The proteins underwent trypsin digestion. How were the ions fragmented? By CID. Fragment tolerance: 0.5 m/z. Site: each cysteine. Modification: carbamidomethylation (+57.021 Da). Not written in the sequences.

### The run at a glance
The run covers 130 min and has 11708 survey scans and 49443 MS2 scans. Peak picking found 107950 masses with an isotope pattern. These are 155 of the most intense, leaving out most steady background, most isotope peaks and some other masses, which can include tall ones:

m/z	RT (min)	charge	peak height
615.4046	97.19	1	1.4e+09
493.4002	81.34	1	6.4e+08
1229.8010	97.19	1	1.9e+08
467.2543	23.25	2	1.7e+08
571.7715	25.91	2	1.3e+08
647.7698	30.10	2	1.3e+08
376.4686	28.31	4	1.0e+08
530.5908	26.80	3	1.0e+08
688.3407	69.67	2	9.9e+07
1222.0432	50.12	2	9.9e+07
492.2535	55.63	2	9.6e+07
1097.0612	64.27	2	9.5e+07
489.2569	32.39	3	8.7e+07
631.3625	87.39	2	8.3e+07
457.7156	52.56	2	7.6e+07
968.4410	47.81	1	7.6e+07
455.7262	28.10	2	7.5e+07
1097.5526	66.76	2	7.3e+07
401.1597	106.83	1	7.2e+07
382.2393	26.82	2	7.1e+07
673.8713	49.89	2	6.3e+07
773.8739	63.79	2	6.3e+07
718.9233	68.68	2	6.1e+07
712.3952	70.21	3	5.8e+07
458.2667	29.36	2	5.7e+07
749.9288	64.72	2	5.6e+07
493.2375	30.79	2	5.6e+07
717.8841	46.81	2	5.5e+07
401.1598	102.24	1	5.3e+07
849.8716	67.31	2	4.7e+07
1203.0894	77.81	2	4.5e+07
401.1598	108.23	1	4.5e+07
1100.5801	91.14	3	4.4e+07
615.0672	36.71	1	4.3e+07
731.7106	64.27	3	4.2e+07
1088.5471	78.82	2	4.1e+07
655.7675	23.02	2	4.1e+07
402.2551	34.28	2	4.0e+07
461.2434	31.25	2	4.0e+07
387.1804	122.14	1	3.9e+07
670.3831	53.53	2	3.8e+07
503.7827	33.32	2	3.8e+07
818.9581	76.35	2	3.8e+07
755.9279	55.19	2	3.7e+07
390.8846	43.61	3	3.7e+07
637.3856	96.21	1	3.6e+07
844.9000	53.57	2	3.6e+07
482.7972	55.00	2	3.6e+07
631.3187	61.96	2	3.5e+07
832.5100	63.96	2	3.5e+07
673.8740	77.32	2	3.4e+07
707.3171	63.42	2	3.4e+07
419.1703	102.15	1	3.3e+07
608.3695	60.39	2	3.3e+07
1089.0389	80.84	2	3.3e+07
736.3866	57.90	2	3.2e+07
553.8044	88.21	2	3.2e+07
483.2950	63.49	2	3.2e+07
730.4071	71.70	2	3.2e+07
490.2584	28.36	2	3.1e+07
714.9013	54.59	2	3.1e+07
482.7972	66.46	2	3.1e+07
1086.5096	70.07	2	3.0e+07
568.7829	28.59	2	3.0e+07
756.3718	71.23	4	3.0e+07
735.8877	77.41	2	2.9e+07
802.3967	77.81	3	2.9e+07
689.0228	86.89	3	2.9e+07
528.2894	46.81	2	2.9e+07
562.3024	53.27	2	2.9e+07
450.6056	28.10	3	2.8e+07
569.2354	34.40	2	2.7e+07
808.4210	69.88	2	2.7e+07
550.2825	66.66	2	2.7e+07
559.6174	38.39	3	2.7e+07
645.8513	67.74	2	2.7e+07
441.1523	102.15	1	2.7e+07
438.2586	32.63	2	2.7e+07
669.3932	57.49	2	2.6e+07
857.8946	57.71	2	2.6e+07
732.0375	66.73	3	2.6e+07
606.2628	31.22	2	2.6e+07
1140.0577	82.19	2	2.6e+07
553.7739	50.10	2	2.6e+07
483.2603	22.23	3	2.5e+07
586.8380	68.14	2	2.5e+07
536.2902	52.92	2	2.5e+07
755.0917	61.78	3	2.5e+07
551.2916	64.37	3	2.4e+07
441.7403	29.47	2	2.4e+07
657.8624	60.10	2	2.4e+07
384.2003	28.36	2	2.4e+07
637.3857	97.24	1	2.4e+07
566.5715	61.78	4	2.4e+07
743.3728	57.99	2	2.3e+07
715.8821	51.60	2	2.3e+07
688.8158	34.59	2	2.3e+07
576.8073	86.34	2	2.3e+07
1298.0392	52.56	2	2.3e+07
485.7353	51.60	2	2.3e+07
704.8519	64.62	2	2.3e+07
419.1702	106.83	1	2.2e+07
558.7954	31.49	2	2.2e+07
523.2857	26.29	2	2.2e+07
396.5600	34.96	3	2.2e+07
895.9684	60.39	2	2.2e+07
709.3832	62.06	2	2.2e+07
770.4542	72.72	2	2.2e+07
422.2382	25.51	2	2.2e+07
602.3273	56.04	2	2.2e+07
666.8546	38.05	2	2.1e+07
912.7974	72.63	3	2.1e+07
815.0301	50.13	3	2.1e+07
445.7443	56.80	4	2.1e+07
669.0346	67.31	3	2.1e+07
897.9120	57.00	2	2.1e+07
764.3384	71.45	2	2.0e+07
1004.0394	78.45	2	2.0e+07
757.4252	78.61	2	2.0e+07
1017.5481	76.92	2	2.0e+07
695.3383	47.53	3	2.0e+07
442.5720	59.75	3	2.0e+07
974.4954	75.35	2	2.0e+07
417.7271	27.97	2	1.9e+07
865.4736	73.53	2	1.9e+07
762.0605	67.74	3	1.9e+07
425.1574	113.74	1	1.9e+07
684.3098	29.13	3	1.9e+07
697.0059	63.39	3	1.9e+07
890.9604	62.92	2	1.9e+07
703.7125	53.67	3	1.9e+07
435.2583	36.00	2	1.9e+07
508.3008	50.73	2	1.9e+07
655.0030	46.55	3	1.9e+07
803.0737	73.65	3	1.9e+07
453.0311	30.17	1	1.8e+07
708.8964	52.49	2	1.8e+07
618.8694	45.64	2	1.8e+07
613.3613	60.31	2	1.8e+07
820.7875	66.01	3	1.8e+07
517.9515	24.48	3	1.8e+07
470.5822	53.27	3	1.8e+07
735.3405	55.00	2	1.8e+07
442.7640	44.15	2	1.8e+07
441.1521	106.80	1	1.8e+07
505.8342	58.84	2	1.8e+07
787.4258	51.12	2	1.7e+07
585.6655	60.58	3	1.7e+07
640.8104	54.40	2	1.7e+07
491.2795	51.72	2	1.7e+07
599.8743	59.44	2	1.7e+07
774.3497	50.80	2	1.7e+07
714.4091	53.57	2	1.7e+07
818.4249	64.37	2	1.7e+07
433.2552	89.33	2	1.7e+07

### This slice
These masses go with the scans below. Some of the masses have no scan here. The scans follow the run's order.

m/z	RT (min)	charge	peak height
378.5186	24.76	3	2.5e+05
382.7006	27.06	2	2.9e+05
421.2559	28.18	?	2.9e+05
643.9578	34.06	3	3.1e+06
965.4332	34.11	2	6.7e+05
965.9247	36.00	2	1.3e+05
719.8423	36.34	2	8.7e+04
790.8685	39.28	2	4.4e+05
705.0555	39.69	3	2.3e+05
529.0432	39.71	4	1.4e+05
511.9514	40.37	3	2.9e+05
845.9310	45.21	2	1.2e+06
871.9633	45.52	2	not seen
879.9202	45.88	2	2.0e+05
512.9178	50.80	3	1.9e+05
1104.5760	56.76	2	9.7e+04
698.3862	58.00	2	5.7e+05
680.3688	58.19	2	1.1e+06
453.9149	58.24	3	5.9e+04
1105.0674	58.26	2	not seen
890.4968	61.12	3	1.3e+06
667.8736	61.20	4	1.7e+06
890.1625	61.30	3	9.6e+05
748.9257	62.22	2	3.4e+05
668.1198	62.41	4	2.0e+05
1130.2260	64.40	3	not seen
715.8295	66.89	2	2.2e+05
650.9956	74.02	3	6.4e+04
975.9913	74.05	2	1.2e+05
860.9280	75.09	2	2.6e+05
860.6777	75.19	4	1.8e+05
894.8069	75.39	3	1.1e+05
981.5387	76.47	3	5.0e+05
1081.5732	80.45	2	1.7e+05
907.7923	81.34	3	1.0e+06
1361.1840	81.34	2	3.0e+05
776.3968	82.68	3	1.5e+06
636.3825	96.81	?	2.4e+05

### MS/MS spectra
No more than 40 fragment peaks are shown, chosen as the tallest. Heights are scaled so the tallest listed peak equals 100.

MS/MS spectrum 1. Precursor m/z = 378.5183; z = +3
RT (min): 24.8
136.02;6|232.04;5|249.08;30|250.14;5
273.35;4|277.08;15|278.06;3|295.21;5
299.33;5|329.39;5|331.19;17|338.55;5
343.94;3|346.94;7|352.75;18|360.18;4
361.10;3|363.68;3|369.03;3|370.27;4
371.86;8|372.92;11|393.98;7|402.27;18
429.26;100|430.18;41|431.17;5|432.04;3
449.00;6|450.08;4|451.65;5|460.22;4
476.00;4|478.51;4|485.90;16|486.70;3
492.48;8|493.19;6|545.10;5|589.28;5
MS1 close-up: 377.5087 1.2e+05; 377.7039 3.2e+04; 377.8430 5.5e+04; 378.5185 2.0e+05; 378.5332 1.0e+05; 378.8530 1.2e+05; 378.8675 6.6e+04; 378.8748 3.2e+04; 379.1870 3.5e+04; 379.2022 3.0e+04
Ranking:
1. EEIGDCVRR, outside chance
Matched peaks:
| m/z | ion |
|---|---|
| 331.19 | y2 |
| 352.75 | b6++ |
| 402.27 | b7++ |
| 429.26 | b4 |

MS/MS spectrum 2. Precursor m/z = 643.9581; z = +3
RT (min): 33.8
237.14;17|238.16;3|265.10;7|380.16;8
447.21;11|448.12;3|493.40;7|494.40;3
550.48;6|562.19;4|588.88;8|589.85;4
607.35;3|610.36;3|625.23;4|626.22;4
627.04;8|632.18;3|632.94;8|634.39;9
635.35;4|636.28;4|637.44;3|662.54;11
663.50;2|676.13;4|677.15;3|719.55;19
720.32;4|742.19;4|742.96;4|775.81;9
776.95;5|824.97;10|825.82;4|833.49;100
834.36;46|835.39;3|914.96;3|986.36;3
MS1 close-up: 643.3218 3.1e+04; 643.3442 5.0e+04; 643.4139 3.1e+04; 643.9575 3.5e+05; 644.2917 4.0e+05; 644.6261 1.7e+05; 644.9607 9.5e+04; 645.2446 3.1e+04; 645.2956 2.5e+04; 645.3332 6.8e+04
Ranking:
1. TYDLNFKEENNDGSQR, secure
Matched peaks:
| m/z | ion |
|---|---|
| 237.14 | a2 |
| 265.10 | b2 |
| 380.16 | b3 |
| 447.21 | y4 |
| 448.12 | y4 M+1 |
| 588.88 | y10++ |
| 607.35 | b5 |
| 662.54 | y11++ |
| 719.55 | y12++ |
| 775.81 | y13++ |
| 833.49 | y14++ |
| 914.96 | y15++ |

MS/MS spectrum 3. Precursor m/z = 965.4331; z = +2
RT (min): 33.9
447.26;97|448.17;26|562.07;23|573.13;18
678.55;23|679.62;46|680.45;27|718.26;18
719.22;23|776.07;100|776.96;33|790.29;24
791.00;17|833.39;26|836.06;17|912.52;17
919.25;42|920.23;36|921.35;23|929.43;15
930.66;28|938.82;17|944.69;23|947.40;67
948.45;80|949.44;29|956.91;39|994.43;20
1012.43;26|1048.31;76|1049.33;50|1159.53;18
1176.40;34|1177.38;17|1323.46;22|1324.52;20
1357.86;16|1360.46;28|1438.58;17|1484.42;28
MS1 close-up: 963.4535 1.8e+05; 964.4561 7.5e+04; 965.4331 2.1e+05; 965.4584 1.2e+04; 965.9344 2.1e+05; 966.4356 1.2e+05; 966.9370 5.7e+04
The same neutral mass as scan 2, in a different charge state and at about the same time. Recurring here: scan 2's y4, y12++, y13++ and y14++.
Ranking:
1. TYDLNFKEENNDGSQR, secure
Matched peaks:
| m/z | ion |
|---|---|
| 447.26 | y4 |
| 448.17 | y4 M+1 |
| 562.07 | y5 |
| 719.22 | y12++ |
| 776.07 | y13++ |
| 790.29 | y7 |
| 833.39 | y14++ |
| 919.25 | y8 |
| 994.43 | b8-NH3 |
| 1048.31 | y9 |
| 1049.33 | y9 M+1 |
| 1176.40 | y10 |
| 1177.38 | y10 M+1 |
| 1323.46 | y11 |
| 1324.52 | y11 M+1 |

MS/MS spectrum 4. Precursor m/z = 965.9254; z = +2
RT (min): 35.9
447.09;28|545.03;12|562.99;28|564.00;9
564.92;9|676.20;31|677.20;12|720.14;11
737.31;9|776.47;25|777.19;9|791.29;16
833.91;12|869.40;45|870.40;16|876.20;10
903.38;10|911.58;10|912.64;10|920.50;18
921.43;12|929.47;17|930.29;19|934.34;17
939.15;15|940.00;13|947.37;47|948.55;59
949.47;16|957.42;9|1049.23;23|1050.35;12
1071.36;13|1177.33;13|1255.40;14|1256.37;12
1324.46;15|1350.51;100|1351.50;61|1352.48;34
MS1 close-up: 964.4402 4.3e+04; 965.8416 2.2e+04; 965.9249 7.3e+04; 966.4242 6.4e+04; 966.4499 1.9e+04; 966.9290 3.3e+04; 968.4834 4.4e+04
Ranking:
1. TYDLNFKEEN(+0.98)NDGSQR, uncertain
2. TYDLNFKEENN(+0.98)DGSQR, outside chance
Localization is not certain.
Matched peaks (best match):
| m/z | ion |
|---|---|
| 447.09 | y4 |
| 545.03 | y5-NH3 |
| 676.20 | y6 |
| 677.20 | y6 M+1 |
| 737.31 | b6-NH3 |
| 776.47 | y13++ |
| 791.29 | y7 |
| 833.91 | y14++ |
| 1049.23 | y9 |
| 1050.35 | y9 M+1 |
| 1177.33 | y10 |
| 1255.40 | b10 |
| 1256.37 | b10 M+1 |
| 1324.46 | y11 |

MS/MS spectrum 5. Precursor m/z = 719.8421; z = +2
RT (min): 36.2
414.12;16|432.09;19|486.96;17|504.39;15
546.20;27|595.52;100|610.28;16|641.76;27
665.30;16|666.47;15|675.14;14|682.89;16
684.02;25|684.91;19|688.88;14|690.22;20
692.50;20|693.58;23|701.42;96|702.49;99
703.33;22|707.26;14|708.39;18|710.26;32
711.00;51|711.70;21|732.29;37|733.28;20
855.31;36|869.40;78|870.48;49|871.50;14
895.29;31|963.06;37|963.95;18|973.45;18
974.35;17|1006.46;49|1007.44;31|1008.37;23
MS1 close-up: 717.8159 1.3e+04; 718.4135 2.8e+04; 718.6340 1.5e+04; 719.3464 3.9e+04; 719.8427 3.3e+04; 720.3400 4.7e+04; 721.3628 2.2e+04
Ranking:
1. GNMQLYSVDQQR, probable
Matched peaks:
| m/z | ion |
|---|---|
| 414.12 | b4-NH3 or y3-NH3 |
| 546.20 | y4 |
| 690.22 | b6-NH3 |
| 707.26 | b6 |
| 711.00 | prec-H2O++ |
| 732.29 | y6 |
| 733.28 | y6 M+1 |
| 895.29 | y7 |

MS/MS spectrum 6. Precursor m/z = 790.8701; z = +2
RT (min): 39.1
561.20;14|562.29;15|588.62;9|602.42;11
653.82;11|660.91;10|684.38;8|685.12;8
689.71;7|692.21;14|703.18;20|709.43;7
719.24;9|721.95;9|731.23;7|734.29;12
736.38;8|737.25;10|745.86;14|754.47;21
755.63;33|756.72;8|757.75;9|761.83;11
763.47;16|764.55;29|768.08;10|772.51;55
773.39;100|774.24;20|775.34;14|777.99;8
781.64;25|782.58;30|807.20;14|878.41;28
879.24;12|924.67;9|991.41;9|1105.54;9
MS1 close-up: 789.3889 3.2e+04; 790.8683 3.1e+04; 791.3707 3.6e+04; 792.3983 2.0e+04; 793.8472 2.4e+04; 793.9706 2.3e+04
Ranking:
1. DSATTNLADTSDELK, secure
Matched peaks:
| m/z | ion |
|---|---|
| 685.12 | b7-H2O |
| 689.71 | y13++ |
| 692.21 | y6 |
| 703.18 | b7 |
| 781.64 | prec-H2O++ |
| 782.58 | prec-NH3++ |
| 807.20 | y7 |
| 878.41 | y8 |
| 879.24 | y8 M+1 |
| 991.41 | y9 |
| 1105.54 | y10 |

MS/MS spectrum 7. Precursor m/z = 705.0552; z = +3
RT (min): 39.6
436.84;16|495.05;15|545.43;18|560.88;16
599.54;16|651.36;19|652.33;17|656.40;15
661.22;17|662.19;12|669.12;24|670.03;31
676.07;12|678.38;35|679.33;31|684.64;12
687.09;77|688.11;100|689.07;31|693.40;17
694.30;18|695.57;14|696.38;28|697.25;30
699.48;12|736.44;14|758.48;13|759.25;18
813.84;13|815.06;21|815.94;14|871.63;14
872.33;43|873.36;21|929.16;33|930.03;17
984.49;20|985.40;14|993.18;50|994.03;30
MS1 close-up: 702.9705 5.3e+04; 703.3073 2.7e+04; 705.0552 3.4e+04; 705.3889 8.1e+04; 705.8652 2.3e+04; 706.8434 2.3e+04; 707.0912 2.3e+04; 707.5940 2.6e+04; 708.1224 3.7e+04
Ranking:
1. KQDIIITGASTLPKDEVER, secure
Matched peaks:
| m/z | ion |
|---|---|
| 436.84 | y7++ |
| 651.36 | y12++ |
| 670.03 | b13++ |
| 815.06 | y15++ |
| 871.63 | y16++ |
| 872.33 | y7 |
| 873.36 | y7 M+1 |
| 929.16 | y17++ |
| 993.18 | y18++ |

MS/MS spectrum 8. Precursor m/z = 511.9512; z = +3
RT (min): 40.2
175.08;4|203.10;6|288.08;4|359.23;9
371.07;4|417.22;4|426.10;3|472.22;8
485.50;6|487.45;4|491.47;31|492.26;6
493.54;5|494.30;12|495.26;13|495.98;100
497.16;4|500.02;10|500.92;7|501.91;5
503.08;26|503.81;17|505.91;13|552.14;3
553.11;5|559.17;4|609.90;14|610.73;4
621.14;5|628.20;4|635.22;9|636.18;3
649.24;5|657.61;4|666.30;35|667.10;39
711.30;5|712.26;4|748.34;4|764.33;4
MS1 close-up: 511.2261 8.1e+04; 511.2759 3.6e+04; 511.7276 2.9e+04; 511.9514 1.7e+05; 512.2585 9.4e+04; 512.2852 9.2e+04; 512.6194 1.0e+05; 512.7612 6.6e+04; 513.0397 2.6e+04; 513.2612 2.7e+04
Ranking:
1. TTLLNHILTADHGK, secure
Matched peaks:
| m/z | ion |
|---|---|
| 175.08 | a2 |
| 203.10 | b2 |
| 495.26 | b9-H2O++ |
| 505.91 | prec-H2O+++ |
| 609.90 | y11++ |
| 628.20 | y6 |
| 666.30 | y12++ or b12++ |

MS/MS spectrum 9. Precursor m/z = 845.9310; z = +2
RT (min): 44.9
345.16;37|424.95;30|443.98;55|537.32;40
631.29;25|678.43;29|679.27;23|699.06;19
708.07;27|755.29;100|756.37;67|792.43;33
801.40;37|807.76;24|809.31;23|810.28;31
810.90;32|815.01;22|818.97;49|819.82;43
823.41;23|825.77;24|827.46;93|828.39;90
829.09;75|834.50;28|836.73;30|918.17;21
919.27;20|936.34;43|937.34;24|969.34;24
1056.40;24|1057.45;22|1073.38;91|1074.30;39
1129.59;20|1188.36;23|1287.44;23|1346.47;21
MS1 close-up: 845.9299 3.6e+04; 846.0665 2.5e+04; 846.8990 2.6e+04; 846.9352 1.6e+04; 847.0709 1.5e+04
Ranking:
1. YLQETSDVPAELPTK, probable
Matched peaks:
| m/z | ion |
|---|---|
| 345.16 | y3 |
| 699.06 | y13-H2O++ |
| 708.07 | y13++ |
| 755.29 | y7 |
| 809.31 | a7 |
| 836.73 | prec-H2O++ |
| 918.17 | b8-H2O |
| 936.34 | b8 |
| 937.34 | b8 M+1 |
| 969.34 | y9 |
| 1056.40 | y10 |
| 1346.47 | b12 |

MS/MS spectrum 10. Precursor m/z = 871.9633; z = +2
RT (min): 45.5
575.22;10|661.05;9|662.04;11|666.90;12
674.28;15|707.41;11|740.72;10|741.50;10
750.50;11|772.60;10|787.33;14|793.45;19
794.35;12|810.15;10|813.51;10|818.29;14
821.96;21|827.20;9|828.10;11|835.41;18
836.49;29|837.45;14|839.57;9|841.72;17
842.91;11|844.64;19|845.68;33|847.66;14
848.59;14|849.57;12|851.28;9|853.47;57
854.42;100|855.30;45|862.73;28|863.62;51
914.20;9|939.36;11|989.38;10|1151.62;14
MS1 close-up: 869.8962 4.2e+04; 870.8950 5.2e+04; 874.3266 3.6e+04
Ranking:
1. QQIDETQIIVTTPEK, favoured
Matched peaks:
| m/z | ion |
|---|---|
| 575.22 | y5 |
| 674.28 | y6 |
| 787.33 | y7 |
| 939.36 | b8-NH3 |
| 1151.62 | b10-NH3 |

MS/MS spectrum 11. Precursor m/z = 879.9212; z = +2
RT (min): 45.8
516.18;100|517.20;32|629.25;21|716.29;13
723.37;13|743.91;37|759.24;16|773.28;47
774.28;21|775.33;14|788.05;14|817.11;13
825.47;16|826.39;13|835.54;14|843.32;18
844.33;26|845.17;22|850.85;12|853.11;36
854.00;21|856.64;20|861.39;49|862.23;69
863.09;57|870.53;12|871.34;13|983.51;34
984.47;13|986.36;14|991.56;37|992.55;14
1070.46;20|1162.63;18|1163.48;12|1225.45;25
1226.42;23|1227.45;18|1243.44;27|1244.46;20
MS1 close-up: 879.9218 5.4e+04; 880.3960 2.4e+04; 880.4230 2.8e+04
Ranking:
1. ALENTCSPIGSLPEDR, secure
Matched peaks:
| m/z | ion |
|---|---|
| 516.18 | y4 |
| 517.20 | y4 M+1 |
| 629.25 | y5 |
| 716.29 | y6 |
| 723.37 | y13++ |
| 759.24 | b7-NH3 |
| 773.28 | y7 |
| 774.28 | y7 M+1 |
| 788.05 | y14++ |
| 844.33 | y15++ |
| 983.51 | y9 |
| 984.47 | y9 M+1 |
| 986.36 | b9 |
| 1070.46 | y10 |
| 1225.45 | b12-H2O |
| 1226.42 | b12-H2O M+1 |
| 1243.44 | b12 |
| 1244.46 | b12 M+1 |

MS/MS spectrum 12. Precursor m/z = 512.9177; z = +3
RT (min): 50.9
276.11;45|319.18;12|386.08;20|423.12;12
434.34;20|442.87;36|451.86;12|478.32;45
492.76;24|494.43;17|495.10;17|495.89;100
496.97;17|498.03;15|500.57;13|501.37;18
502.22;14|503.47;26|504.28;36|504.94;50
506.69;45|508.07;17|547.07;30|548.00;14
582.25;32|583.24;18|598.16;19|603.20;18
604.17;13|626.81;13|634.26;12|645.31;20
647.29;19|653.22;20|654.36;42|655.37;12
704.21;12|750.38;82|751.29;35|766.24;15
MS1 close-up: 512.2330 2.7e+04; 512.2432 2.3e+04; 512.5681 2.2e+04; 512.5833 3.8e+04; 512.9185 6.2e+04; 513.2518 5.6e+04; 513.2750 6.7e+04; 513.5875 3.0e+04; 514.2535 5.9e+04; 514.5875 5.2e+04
Ranking:
1. HFFDSHLAPFYR, secure
Matched peaks:
| m/z | ion |
|---|---|
| 386.08 | b6++ |
| 442.87 | b7++ |
| 478.32 | b8++ |
| 495.89 | y8++ |
| 547.07 | b4 |
| 548.00 | b4 M+1 |
| 582.25 | y4 |
| 626.81 | y10++ |
| 634.26 | b5 |
| 653.22 | y5 |
| 766.24 | y6 |

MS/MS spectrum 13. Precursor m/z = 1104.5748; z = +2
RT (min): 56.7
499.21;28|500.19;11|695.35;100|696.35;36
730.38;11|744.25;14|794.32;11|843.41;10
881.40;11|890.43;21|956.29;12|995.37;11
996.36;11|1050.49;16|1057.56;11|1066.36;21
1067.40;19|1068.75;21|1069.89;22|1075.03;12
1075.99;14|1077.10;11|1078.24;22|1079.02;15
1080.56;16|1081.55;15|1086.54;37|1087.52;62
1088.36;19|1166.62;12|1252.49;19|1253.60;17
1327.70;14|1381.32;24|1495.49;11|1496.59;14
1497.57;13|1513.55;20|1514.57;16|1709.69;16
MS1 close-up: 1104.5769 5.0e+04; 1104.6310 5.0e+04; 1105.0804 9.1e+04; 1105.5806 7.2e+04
Ranking:
1. APTMVANGDVSVANSVPVPVAGR, probable
Matched peaks:
| m/z | ion |
|---|---|
| 499.21 | y5 |
| 695.35 | y7 |
| 696.35 | y7 M+1 |
| 794.32 | y8 |
| 881.40 | y9 |
| 956.29 | b10 |
| 995.37 | y10 |
| 1066.36 | y11 |
| 1252.49 | y13 |
| 1253.60 | y13 M+1 |
| 1327.70 | b14 |
| 1495.49 | b16-H2O |
| 1496.59 | b16-NH3 |
| 1497.57 | b16-NH3 M+1 |
| 1513.55 | b16 |
| 1514.57 | b16 M+1 |
| 1709.69 | b18 |

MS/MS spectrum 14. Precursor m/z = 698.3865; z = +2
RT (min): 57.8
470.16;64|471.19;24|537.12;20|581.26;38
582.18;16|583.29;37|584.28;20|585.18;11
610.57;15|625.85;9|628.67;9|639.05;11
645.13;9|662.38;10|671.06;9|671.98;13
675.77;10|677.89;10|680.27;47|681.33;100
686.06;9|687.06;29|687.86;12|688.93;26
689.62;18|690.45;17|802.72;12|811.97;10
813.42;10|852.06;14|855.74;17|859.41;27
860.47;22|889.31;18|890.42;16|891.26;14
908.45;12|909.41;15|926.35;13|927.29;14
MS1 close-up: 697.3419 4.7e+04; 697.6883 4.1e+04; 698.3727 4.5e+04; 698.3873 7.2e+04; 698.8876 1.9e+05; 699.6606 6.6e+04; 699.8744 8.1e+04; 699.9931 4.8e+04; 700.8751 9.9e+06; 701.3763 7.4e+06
Ranking:
1. ASTNYYILPVVR, uncertain
Matched peaks:
| m/z | ion |
|---|---|
| 470.16 | y4 |
| 471.19 | y4 M+1 |
| 537.12 | b5 |
| 583.29 | y5 |
| 859.41 | y7 |
| 908.45 | b8-H2O |
| 926.35 | b8 |

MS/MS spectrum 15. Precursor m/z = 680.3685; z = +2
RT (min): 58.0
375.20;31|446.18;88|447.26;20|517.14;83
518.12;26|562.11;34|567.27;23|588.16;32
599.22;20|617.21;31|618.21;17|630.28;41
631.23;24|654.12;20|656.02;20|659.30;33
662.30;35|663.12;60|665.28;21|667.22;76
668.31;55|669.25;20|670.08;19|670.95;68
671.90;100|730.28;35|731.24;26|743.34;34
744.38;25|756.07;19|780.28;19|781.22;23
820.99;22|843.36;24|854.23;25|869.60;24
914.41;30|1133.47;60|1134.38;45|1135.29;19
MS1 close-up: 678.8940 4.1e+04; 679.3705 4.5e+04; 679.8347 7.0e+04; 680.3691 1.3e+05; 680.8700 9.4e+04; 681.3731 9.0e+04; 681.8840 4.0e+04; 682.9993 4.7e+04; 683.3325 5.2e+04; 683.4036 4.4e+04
Ranking:
1. IISDGMLLAAAER, secure
Matched peaks:
| m/z | ion |
|---|---|
| 375.20 | y3 |
| 446.18 | y4 |
| 447.26 | y4 M+1 |
| 517.14 | y5 |
| 518.12 | y5 M+1 |
| 567.27 | y11++ |
| 599.22 | b6-H2O |
| 617.21 | b6 |
| 630.28 | y6 |
| 670.95 | prec-H2O++ |
| 730.28 | b7 |
| 743.34 | y7 |
| 843.36 | b8 |
| 914.41 | b9 |
| 1133.47 | y11 |
| 1134.38 | y11 M+1 |

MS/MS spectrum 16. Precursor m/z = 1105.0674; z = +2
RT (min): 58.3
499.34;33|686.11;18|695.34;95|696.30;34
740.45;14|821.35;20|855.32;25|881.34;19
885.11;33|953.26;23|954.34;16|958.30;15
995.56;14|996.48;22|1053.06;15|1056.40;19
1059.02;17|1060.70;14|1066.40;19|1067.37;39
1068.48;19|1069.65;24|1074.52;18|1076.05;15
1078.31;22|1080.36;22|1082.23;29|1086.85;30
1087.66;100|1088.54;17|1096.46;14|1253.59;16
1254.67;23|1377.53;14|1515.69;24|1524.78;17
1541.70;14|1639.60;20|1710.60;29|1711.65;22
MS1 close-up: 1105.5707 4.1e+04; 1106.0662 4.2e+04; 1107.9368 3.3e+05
Against scan 13, this peptide measures about 0.99 Da heavier. The peaks in common include scan 13's y5, y7 and y9.
Ranking:
1. APTMVANGDVSVAN(+0.98)SVPVPVAGR, uncertain
Matched peaks:
| m/z | ion |
|---|---|
| 499.34 | y5 |
| 695.34 | y7 |
| 696.30 | y7 M+1 |
| 855.32 | y18++ |
| 881.34 | y9 |
| 996.48 | y10 |
| 1067.37 | y11 |
| 1068.48 | y11 M+1 |
| 1069.65 | y22++ |
| 1253.59 | y13 |
| 1524.78 | y16 |
| 1710.60 | b18 |
| 1711.65 | b18 M+1 |

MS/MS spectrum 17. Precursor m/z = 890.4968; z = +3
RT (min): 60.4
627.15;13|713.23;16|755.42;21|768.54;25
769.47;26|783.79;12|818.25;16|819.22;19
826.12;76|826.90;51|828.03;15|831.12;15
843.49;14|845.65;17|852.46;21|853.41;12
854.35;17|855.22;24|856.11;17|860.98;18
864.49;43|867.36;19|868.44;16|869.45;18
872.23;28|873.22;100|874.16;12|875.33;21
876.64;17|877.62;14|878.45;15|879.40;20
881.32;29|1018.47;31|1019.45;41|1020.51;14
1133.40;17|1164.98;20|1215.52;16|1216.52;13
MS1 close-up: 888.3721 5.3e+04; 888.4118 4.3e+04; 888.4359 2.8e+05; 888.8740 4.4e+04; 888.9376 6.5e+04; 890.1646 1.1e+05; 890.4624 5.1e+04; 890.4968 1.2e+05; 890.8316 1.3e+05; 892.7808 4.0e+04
Ranking:
1. AVEKPIYNHVTGLLDPPELIQPPK picked at isotope +1, uncertain
Matched peaks:
| m/z | ion |
|---|---|
| 768.54 | b14++ |
| 826.12 | b15++ |
| 1018.47 | y9 |
| 1164.98 | b21++ |

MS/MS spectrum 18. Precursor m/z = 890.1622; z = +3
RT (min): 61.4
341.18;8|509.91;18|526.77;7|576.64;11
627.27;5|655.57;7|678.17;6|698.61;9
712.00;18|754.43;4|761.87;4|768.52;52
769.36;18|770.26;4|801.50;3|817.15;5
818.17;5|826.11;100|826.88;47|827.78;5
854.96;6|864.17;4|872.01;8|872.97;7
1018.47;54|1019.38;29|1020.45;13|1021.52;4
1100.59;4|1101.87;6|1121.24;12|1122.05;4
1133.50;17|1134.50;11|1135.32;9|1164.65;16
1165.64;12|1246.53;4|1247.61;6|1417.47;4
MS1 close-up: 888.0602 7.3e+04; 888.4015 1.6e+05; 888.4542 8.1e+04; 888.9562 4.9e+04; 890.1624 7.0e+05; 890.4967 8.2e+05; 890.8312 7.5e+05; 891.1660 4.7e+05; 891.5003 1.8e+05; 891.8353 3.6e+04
Ranking:
1. AVEKPIYNHVTGLLDPPELIQPPK, probable
Matched peaks:
| m/z | ion |
|---|---|
| 341.18 | y3 |
| 509.91 | y9++ |
| 526.77 | b9++ |
| 576.64 | b10++ |
| 655.57 | b12++ |
| 712.00 | b13++ |
| 768.52 | b14++ |
| 801.50 | b7 |
| 826.11 | b15++ |
| 1018.47 | y9 |
| 1019.38 | y9 M+1 |
| 1100.59 | b20++ |
| 1121.24 | y20++ |
| 1133.50 | y10 |
| 1164.65 | b21++ |
| 1246.53 | y11 |

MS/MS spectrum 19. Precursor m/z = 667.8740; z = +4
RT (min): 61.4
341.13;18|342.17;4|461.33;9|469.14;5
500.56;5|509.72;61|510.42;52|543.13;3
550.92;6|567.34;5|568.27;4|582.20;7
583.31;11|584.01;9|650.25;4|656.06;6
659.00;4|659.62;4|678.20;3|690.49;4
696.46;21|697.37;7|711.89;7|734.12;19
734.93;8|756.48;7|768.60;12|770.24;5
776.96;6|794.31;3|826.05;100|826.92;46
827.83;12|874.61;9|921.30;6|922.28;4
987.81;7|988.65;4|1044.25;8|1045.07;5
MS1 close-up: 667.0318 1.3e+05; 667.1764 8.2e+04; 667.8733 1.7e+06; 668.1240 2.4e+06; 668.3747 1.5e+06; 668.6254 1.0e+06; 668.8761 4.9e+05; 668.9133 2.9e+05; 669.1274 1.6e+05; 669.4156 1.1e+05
Same neutral mass as scan 18, at another charge and at about the same time. Shared peaks include scan 18's b13++, b14++, b15++, y3 and y9++.
Ranking:
1. AVEKPIYNHVTGLLDPPELIQPPK, probable
Matched peaks:
| m/z | ion |
|---|---|
| 341.13 | y3 |
| 461.33 | y8++ |
| 469.14 | y4 |
| 509.72 | y9++ |
| 582.20 | y5 |
| 583.31 | b16+++ |
| 696.46 | b19+++ |
| 711.89 | b13++ |
| 734.12 | b20+++ |
| 768.60 | b14++ |
| 826.05 | b15++ |
| 874.61 | b16++ |
| 921.30 | y8 |
| 922.28 | y8 M+1 |

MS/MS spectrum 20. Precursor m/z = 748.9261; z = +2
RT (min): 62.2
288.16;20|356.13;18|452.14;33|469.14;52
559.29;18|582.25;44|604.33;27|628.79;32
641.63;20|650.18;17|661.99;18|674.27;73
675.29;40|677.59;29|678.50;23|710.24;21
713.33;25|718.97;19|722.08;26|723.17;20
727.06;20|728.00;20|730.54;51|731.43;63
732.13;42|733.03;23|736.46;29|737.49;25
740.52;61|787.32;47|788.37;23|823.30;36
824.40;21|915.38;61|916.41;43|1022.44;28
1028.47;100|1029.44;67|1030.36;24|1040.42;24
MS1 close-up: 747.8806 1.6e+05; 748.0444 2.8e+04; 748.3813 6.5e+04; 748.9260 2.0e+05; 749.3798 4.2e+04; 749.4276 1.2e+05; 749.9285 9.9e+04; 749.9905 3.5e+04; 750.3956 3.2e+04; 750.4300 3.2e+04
Ranking:
1. AAINVIQIDEAALR, secure
Matched peaks:
| m/z | ion |
|---|---|
| 288.16 | y2 |
| 452.14 | b5-NH3 |
| 469.14 | b5 |
| 559.29 | y5 |
| 582.25 | b6 |
| 674.27 | y6 |
| 675.29 | y6 M+1 |
| 710.24 | b7 |
| 713.33 | y13++ |
| 787.32 | y7 |
| 788.37 | y7 M+1 |
| 823.30 | b8 |
| 824.40 | b8 M+1 |
| 915.38 | y8 |
| 916.41 | y8 M+1 |
| 1028.47 | y9 |
| 1029.44 | y9 M+1 |

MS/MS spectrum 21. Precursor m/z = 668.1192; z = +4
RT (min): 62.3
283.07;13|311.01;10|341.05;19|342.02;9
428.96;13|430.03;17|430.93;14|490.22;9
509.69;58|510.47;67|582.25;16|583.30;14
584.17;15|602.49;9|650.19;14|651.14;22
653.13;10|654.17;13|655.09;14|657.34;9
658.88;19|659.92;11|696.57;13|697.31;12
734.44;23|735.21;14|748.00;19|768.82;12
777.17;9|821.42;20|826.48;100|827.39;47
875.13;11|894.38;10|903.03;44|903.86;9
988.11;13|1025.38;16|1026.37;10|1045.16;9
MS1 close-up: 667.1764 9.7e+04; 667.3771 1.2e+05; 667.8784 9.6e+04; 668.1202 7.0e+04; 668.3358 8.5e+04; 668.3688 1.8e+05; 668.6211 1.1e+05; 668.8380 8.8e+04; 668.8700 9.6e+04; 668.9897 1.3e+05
Relative to scan 19, this peptide measures about 0.98 Da heavier. Recurring here: that scan's b14++, b15++, y3, y5 and y9++.
Ranking:
1. AVEKPIYN(+0.98)HVTGLLDPPELIQPPK, uncertain
Matched peaks:
| m/z | ion |
|---|---|
| 341.05 | y3 |
| 509.69 | y9++ |
| 582.25 | y5 |
| 768.82 | b14++ |
| 826.48 | b15++ |
| 875.13 | b16++ |
| 988.11 | b18++ |

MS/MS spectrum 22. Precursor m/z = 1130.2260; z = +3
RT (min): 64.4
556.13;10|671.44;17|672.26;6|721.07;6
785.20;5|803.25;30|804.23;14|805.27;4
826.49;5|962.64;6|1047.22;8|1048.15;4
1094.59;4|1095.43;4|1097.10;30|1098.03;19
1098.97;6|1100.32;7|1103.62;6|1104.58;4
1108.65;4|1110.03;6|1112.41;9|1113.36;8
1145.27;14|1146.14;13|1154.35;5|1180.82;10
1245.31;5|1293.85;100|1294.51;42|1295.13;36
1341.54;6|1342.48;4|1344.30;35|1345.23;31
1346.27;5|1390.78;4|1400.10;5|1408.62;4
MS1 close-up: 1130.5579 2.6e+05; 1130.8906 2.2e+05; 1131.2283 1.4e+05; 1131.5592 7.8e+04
Ranking:
1. (+42.01)-AEETTQTPEAPVPVEEVVVPEAEKPVAEDEK, probable
Matched peaks:
| m/z | ion |
|---|---|
| 556.13 | b5-H2O |
| 671.44 | y12++ |
| 721.07 | y13++ |
| 785.20 | b7-H2O |
| 803.25 | b7 |
| 804.23 | b7 M+1 |
| 1047.22 | y19++ |
| 1100.32 | b10 |
| 1145.27 | y21++ |
| 1180.82 | y22++ |
| 1245.31 | y23++ |
| 1293.85 | y24++ |
| 1341.54 | y12 |
| 1342.48 | y12 M+1 |
| 1344.30 | y25++ |
| 1390.78 | b26-H2O++ |

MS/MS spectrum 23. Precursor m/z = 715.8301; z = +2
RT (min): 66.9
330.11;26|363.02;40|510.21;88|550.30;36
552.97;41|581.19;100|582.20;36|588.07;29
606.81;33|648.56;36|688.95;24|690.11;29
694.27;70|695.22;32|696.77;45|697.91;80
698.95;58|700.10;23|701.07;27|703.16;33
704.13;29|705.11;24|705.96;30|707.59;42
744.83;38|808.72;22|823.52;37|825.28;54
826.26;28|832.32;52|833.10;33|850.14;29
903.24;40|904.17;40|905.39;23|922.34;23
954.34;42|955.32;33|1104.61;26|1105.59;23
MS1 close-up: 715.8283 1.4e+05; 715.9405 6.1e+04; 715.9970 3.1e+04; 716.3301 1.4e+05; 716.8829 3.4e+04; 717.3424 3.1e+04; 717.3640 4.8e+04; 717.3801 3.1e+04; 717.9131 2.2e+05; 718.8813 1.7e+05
Ranking:
1. EFAEEMLAFTDK, secure
Matched peaks:
| m/z | ion |
|---|---|
| 330.11 | b3-H2O |
| 363.02 | y3 |
| 510.21 | y4 |
| 581.19 | y5 |
| 582.20 | y5 M+1 |
| 588.07 | b5-H2O |
| 694.27 | y6 |
| 695.22 | y6 M+1 |
| 825.28 | y7 |
| 826.26 | y7 M+1 |
| 850.14 | b7 |
| 954.34 | y8 |

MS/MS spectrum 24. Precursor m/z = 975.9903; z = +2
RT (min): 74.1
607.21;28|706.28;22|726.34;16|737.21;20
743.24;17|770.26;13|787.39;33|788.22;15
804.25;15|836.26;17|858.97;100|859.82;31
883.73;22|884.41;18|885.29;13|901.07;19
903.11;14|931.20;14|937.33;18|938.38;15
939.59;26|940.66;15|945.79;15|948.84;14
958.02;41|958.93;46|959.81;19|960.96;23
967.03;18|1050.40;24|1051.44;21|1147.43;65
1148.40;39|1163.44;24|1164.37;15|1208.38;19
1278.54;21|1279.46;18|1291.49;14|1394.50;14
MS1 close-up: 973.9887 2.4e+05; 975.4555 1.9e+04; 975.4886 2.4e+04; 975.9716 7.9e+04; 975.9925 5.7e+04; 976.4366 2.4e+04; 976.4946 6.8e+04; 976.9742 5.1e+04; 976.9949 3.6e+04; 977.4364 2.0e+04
Ranking:
1. IAMENTQILCAVMLDTK, probable
Matched peaks:
| m/z | ion |
|---|---|
| 607.21 | y5 |
| 706.28 | y6 |
| 770.26 | b7-H2O |
| 788.22 | b7 |
| 883.73 | y15++ |
| 937.33 | y8 |
| 967.03 | prec-H2O++ |
| 1050.40 | y9 |
| 1163.44 | y10 |
| 1164.37 | y10 M+1 |
| 1291.49 | y11 |

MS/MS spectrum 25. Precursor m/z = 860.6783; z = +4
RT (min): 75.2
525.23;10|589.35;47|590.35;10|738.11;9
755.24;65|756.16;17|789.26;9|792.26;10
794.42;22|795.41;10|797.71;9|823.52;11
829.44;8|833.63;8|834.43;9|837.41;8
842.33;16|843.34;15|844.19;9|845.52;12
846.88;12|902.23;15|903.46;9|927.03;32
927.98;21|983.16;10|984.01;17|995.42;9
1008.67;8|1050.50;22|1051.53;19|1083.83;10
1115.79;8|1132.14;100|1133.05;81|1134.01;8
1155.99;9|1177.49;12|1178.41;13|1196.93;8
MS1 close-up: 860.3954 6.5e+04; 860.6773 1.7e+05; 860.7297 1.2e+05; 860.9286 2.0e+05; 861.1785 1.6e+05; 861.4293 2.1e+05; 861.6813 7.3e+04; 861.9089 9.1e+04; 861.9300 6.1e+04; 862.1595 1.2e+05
Ranking:
1. FRCPEVLFQPSLIGMEAAGIHETTYNSIMK, uncertain
2. FRCPEVLFQPSIIGMEAAGIHETTYNSIMK, outside chance
Leucine and isoleucine cannot be told apart here.
Matched peaks (best match):
| m/z | ion |
|---|---|
| 525.23 | b8++ |
| 589.35 | b9++ |
| 738.11 | b12++ or y6-NH3 |
| 755.24 | y6 |
| 756.16 | y6 M+1 |
| 789.26 | b6 |
| 794.42 | b13++ |
| 846.88 | y23+++ |
| 902.23 | b7 |
| 927.03 | y17++ |
| 1083.83 | y20++ |
| 1132.14 | y21++ |
| 1177.49 | b9 or b21++ |

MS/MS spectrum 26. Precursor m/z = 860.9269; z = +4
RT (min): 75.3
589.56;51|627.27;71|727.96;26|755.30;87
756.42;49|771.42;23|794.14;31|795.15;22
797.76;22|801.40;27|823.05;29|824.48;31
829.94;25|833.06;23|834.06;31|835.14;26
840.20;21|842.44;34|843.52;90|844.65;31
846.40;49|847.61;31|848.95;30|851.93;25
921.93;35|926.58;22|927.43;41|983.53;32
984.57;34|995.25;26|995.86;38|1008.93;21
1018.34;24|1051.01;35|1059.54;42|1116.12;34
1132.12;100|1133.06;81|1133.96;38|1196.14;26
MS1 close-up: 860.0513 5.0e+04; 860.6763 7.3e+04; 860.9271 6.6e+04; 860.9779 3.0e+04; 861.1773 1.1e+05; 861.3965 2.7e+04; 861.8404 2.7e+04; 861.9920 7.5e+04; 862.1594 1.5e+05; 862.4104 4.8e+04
Ranking:
1. FRCPEVLFQPSLIGMEAAGIHETTYNSIMK picked at isotope +1, uncertain
2. FRCPEVLFQPSIIGMEAAGIHETTYNSIMK picked at isotope +1, outside chance
Leucine and isoleucine cannot be told apart here.
Matched peaks (best match):
| m/z | ion |
|---|---|
| 589.56 | b9++ |
| 755.30 | y6 |
| 756.42 | y6 M+1 |
| 771.42 | b6-H2O |
| 797.76 | y22+++ |
| 823.05 | b14++ |
| 833.06 | y15++ |
| 983.53 | y18++ |
| 1132.12 | y21++ |
| 1196.14 | y22++ |

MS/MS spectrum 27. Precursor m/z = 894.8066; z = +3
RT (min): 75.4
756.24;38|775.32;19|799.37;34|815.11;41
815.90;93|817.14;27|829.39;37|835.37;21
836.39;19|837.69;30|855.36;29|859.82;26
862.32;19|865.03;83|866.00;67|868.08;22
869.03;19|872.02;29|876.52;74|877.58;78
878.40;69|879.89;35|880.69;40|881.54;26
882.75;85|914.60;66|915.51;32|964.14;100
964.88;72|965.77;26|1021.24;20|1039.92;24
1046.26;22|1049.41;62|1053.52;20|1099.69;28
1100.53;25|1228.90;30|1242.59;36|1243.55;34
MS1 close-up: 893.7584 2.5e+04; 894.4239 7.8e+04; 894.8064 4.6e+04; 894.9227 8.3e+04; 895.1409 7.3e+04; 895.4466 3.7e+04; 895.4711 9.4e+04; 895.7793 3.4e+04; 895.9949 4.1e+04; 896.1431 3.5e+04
Ranking:
1. LLEETGIVVVPGSGFGQVPGTWHFR, probable
Matched peaks:
| m/z | ion |
|---|---|
| 756.24 | b7 |
| 815.90 | y15++ |
| 855.36 | b8 |
| 865.03 | y16++ |
| 914.60 | y17++ |
| 964.14 | y18++ |
| 1049.41 | y20++ |
| 1053.52 | b10 |
| 1099.69 | y21++ |
| 1228.90 | y23++ |

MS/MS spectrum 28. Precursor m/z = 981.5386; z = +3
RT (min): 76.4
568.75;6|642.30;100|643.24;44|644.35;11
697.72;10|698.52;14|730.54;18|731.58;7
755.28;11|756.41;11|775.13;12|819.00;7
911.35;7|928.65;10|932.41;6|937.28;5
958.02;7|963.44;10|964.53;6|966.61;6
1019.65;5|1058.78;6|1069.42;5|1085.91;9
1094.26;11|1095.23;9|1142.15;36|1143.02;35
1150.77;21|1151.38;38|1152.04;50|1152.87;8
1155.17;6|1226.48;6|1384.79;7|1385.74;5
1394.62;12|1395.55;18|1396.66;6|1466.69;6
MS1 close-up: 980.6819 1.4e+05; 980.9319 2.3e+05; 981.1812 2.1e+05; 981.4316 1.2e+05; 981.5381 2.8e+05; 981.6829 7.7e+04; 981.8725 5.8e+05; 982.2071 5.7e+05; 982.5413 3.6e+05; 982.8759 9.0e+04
Ranking:
1. IFSGGKPVTFTAASIAPEVENAIPASLVR, probable
Matched peaks:
| m/z | ion |
|---|---|
| 642.30 | y6 |
| 643.24 | y6 M+1 |
| 697.72 | y13++ |
| 730.54 | b15-H2O++ |
| 755.28 | y7 |
| 775.13 | b16++ |
| 928.65 | b19-H2O++ |
| 937.28 | b19++ |
| 1019.65 | y20-H2O++ |
| 1069.42 | y10 |
| 1085.91 | b22-NH3++ or b22-H2O++ |
| 1094.26 | b22++ |
| 1142.15 | b23-H2O++ |
| 1151.38 | b23++ |
| 1384.79 | b28++ |
| 1394.62 | y13 |

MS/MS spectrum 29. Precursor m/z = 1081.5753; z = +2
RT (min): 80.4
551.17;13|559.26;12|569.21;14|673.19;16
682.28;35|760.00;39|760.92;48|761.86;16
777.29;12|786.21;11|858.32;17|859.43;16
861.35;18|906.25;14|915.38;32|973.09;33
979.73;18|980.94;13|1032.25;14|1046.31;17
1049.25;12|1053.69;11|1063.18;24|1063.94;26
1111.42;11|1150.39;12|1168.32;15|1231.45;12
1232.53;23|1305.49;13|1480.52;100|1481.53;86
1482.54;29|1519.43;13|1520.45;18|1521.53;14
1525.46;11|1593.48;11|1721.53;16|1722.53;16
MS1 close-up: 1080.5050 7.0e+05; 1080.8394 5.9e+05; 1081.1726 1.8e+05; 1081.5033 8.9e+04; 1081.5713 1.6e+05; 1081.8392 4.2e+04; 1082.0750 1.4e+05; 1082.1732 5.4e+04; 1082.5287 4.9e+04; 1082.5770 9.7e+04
Ranking:
1. EIGVVAIPTSVFYLNPEEGK, probable
Matched peaks:
| m/z | ion |
|---|---|
| 551.17 | b6-H2O |
| 559.26 | y5 |
| 569.21 | b6 |
| 673.19 | y6 |
| 682.28 | b7 |
| 786.21 | y7 |
| 1480.52 | y13 |
| 1481.53 | y13 M+1 |
| 1593.48 | y14 |

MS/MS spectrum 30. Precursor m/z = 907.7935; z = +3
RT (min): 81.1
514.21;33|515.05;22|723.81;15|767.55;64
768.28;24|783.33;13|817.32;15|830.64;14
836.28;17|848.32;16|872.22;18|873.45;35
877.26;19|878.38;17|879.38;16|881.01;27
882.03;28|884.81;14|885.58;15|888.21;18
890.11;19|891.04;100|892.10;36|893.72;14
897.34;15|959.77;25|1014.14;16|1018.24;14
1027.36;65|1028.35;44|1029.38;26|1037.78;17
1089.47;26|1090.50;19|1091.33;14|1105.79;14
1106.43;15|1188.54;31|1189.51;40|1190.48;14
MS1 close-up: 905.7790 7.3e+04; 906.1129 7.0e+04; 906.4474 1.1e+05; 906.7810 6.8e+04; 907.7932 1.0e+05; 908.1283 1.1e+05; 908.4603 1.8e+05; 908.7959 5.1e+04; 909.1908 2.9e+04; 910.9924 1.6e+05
Ranking:
1. AVDLLYETALVSSGFQPDSPAELGNK, probable
Matched peaks:
| m/z | ion |
|---|---|
| 514.21 | y10++ |
| 723.81 | y14++ |
| 767.55 | y15++ |
| 817.32 | y16++ |
| 848.32 | b16++ |
| 873.45 | y17++ |
| 959.77 | y19++ |
| 1027.36 | y10 |
| 1028.35 | y10 M+1 |
| 1089.47 | b10 |
| 1090.50 | b10 M+1 |
| 1105.79 | y21++ |
| 1188.54 | b11 |

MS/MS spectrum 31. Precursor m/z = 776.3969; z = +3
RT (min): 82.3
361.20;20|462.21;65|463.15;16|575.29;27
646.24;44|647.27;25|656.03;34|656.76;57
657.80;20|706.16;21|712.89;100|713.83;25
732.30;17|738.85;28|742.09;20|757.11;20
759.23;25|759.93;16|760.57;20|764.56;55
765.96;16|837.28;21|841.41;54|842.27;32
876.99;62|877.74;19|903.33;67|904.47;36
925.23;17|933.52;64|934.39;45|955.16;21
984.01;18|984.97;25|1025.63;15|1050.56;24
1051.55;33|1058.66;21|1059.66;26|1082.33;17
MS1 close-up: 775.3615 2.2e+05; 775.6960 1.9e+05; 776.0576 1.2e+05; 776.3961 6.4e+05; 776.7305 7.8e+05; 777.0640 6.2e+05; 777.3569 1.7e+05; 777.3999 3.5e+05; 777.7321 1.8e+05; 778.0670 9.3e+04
Ranking:
1. NPPTHPPYFEMIQEAITTLK, secure
Matched peaks:
| m/z | ion |
|---|---|
| 361.20 | y3 |
| 462.21 | y4 |
| 463.15 | y4 M+1 |
| 575.29 | y5 |
| 646.24 | y6 |
| 656.76 | b11++ |
| 706.16 | y18+++ |
| 841.41 | b14++ |
| 876.99 | b15++ |
| 903.33 | y8 |
| 904.47 | y8 M+1 |
| 933.52 | b16++ |
| 984.01 | b17++ |
| 1025.63 | b18-H2O++ |
| 1051.55 | b9 |
| 1058.66 | y18++ |

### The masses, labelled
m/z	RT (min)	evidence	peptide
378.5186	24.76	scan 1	EEIGDCVRR (only a guess)
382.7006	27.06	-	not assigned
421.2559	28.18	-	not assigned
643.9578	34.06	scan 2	TYDLNFKEENNDGSQR
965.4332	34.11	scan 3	TYDLNFKEENNDGSQR
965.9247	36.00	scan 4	TYDLNFKEEN(+0.98)NDGSQR (uncertain)
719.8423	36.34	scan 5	GNMQLYSVDQQR
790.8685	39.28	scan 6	DSATTNLADTSDELK
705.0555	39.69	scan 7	KQDIIITGASTLPKDEVER
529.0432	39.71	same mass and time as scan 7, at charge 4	KQDIIITGASTLPKDEVER
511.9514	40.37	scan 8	TTLLNHILTADHGK
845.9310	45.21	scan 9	YLQETSDVPAELPTK
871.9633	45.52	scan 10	QQIDETQIIVTTPEK (uncertain)
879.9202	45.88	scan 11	ALENTCSPIGSLPEDR
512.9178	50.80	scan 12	HFFDSHLAPFYR
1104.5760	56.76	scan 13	APTMVANGDVSVANSVPVPVAGR
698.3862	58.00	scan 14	ASTNYYILPVVR (uncertain)
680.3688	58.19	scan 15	IISDGMLLAAAER
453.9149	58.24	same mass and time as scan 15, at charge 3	IISDGMLLAAAER
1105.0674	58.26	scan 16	APTMVANGDVSVAN(+0.98)SVPVPVAGR (uncertain)
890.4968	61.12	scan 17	AVEKPIYNHVTGLLDPPELIQPPK picked at isotope +1 (uncertain)
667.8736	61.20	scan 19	AVEKPIYNHVTGLLDPPELIQPPK
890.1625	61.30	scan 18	AVEKPIYNHVTGLLDPPELIQPPK
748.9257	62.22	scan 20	AAINVIQIDEAALR
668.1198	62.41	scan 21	AVEKPIYN(+0.98)HVTGLLDPPELIQPPK (uncertain)
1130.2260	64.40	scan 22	(+42.01)-AEETTQTPEAPVPVEEVVVPEAEKPVAEDEK
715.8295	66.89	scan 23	EFAEEMLAFTDK
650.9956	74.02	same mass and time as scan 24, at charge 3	IAMENTQILCAVMLDTK
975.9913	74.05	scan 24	IAMENTQILCAVMLDTK
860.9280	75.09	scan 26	FRCPEVLFQPSLIGMEAAGIHETTYNSIMK picked at isotope +1 (I or L uncertain)
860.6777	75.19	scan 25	FRCPEVLFQPSLIGMEAAGIHETTYNSIMK (I or L uncertain)
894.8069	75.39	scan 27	LLEETGIVVVPGSGFGQVPGTWHFR
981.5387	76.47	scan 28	IFSGGKPVTFTAASIAPEVENAIPASLVR
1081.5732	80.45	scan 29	EIGVVAIPTSVFYLNPEEGK
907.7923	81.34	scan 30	AVDLLYETALVSSGFQPDSPAELGNK
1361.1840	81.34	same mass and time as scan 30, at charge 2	AVDLLYETALVSSGFQPDSPAELGNK
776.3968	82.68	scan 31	NPPTHPPYFEMIQEAITTLK
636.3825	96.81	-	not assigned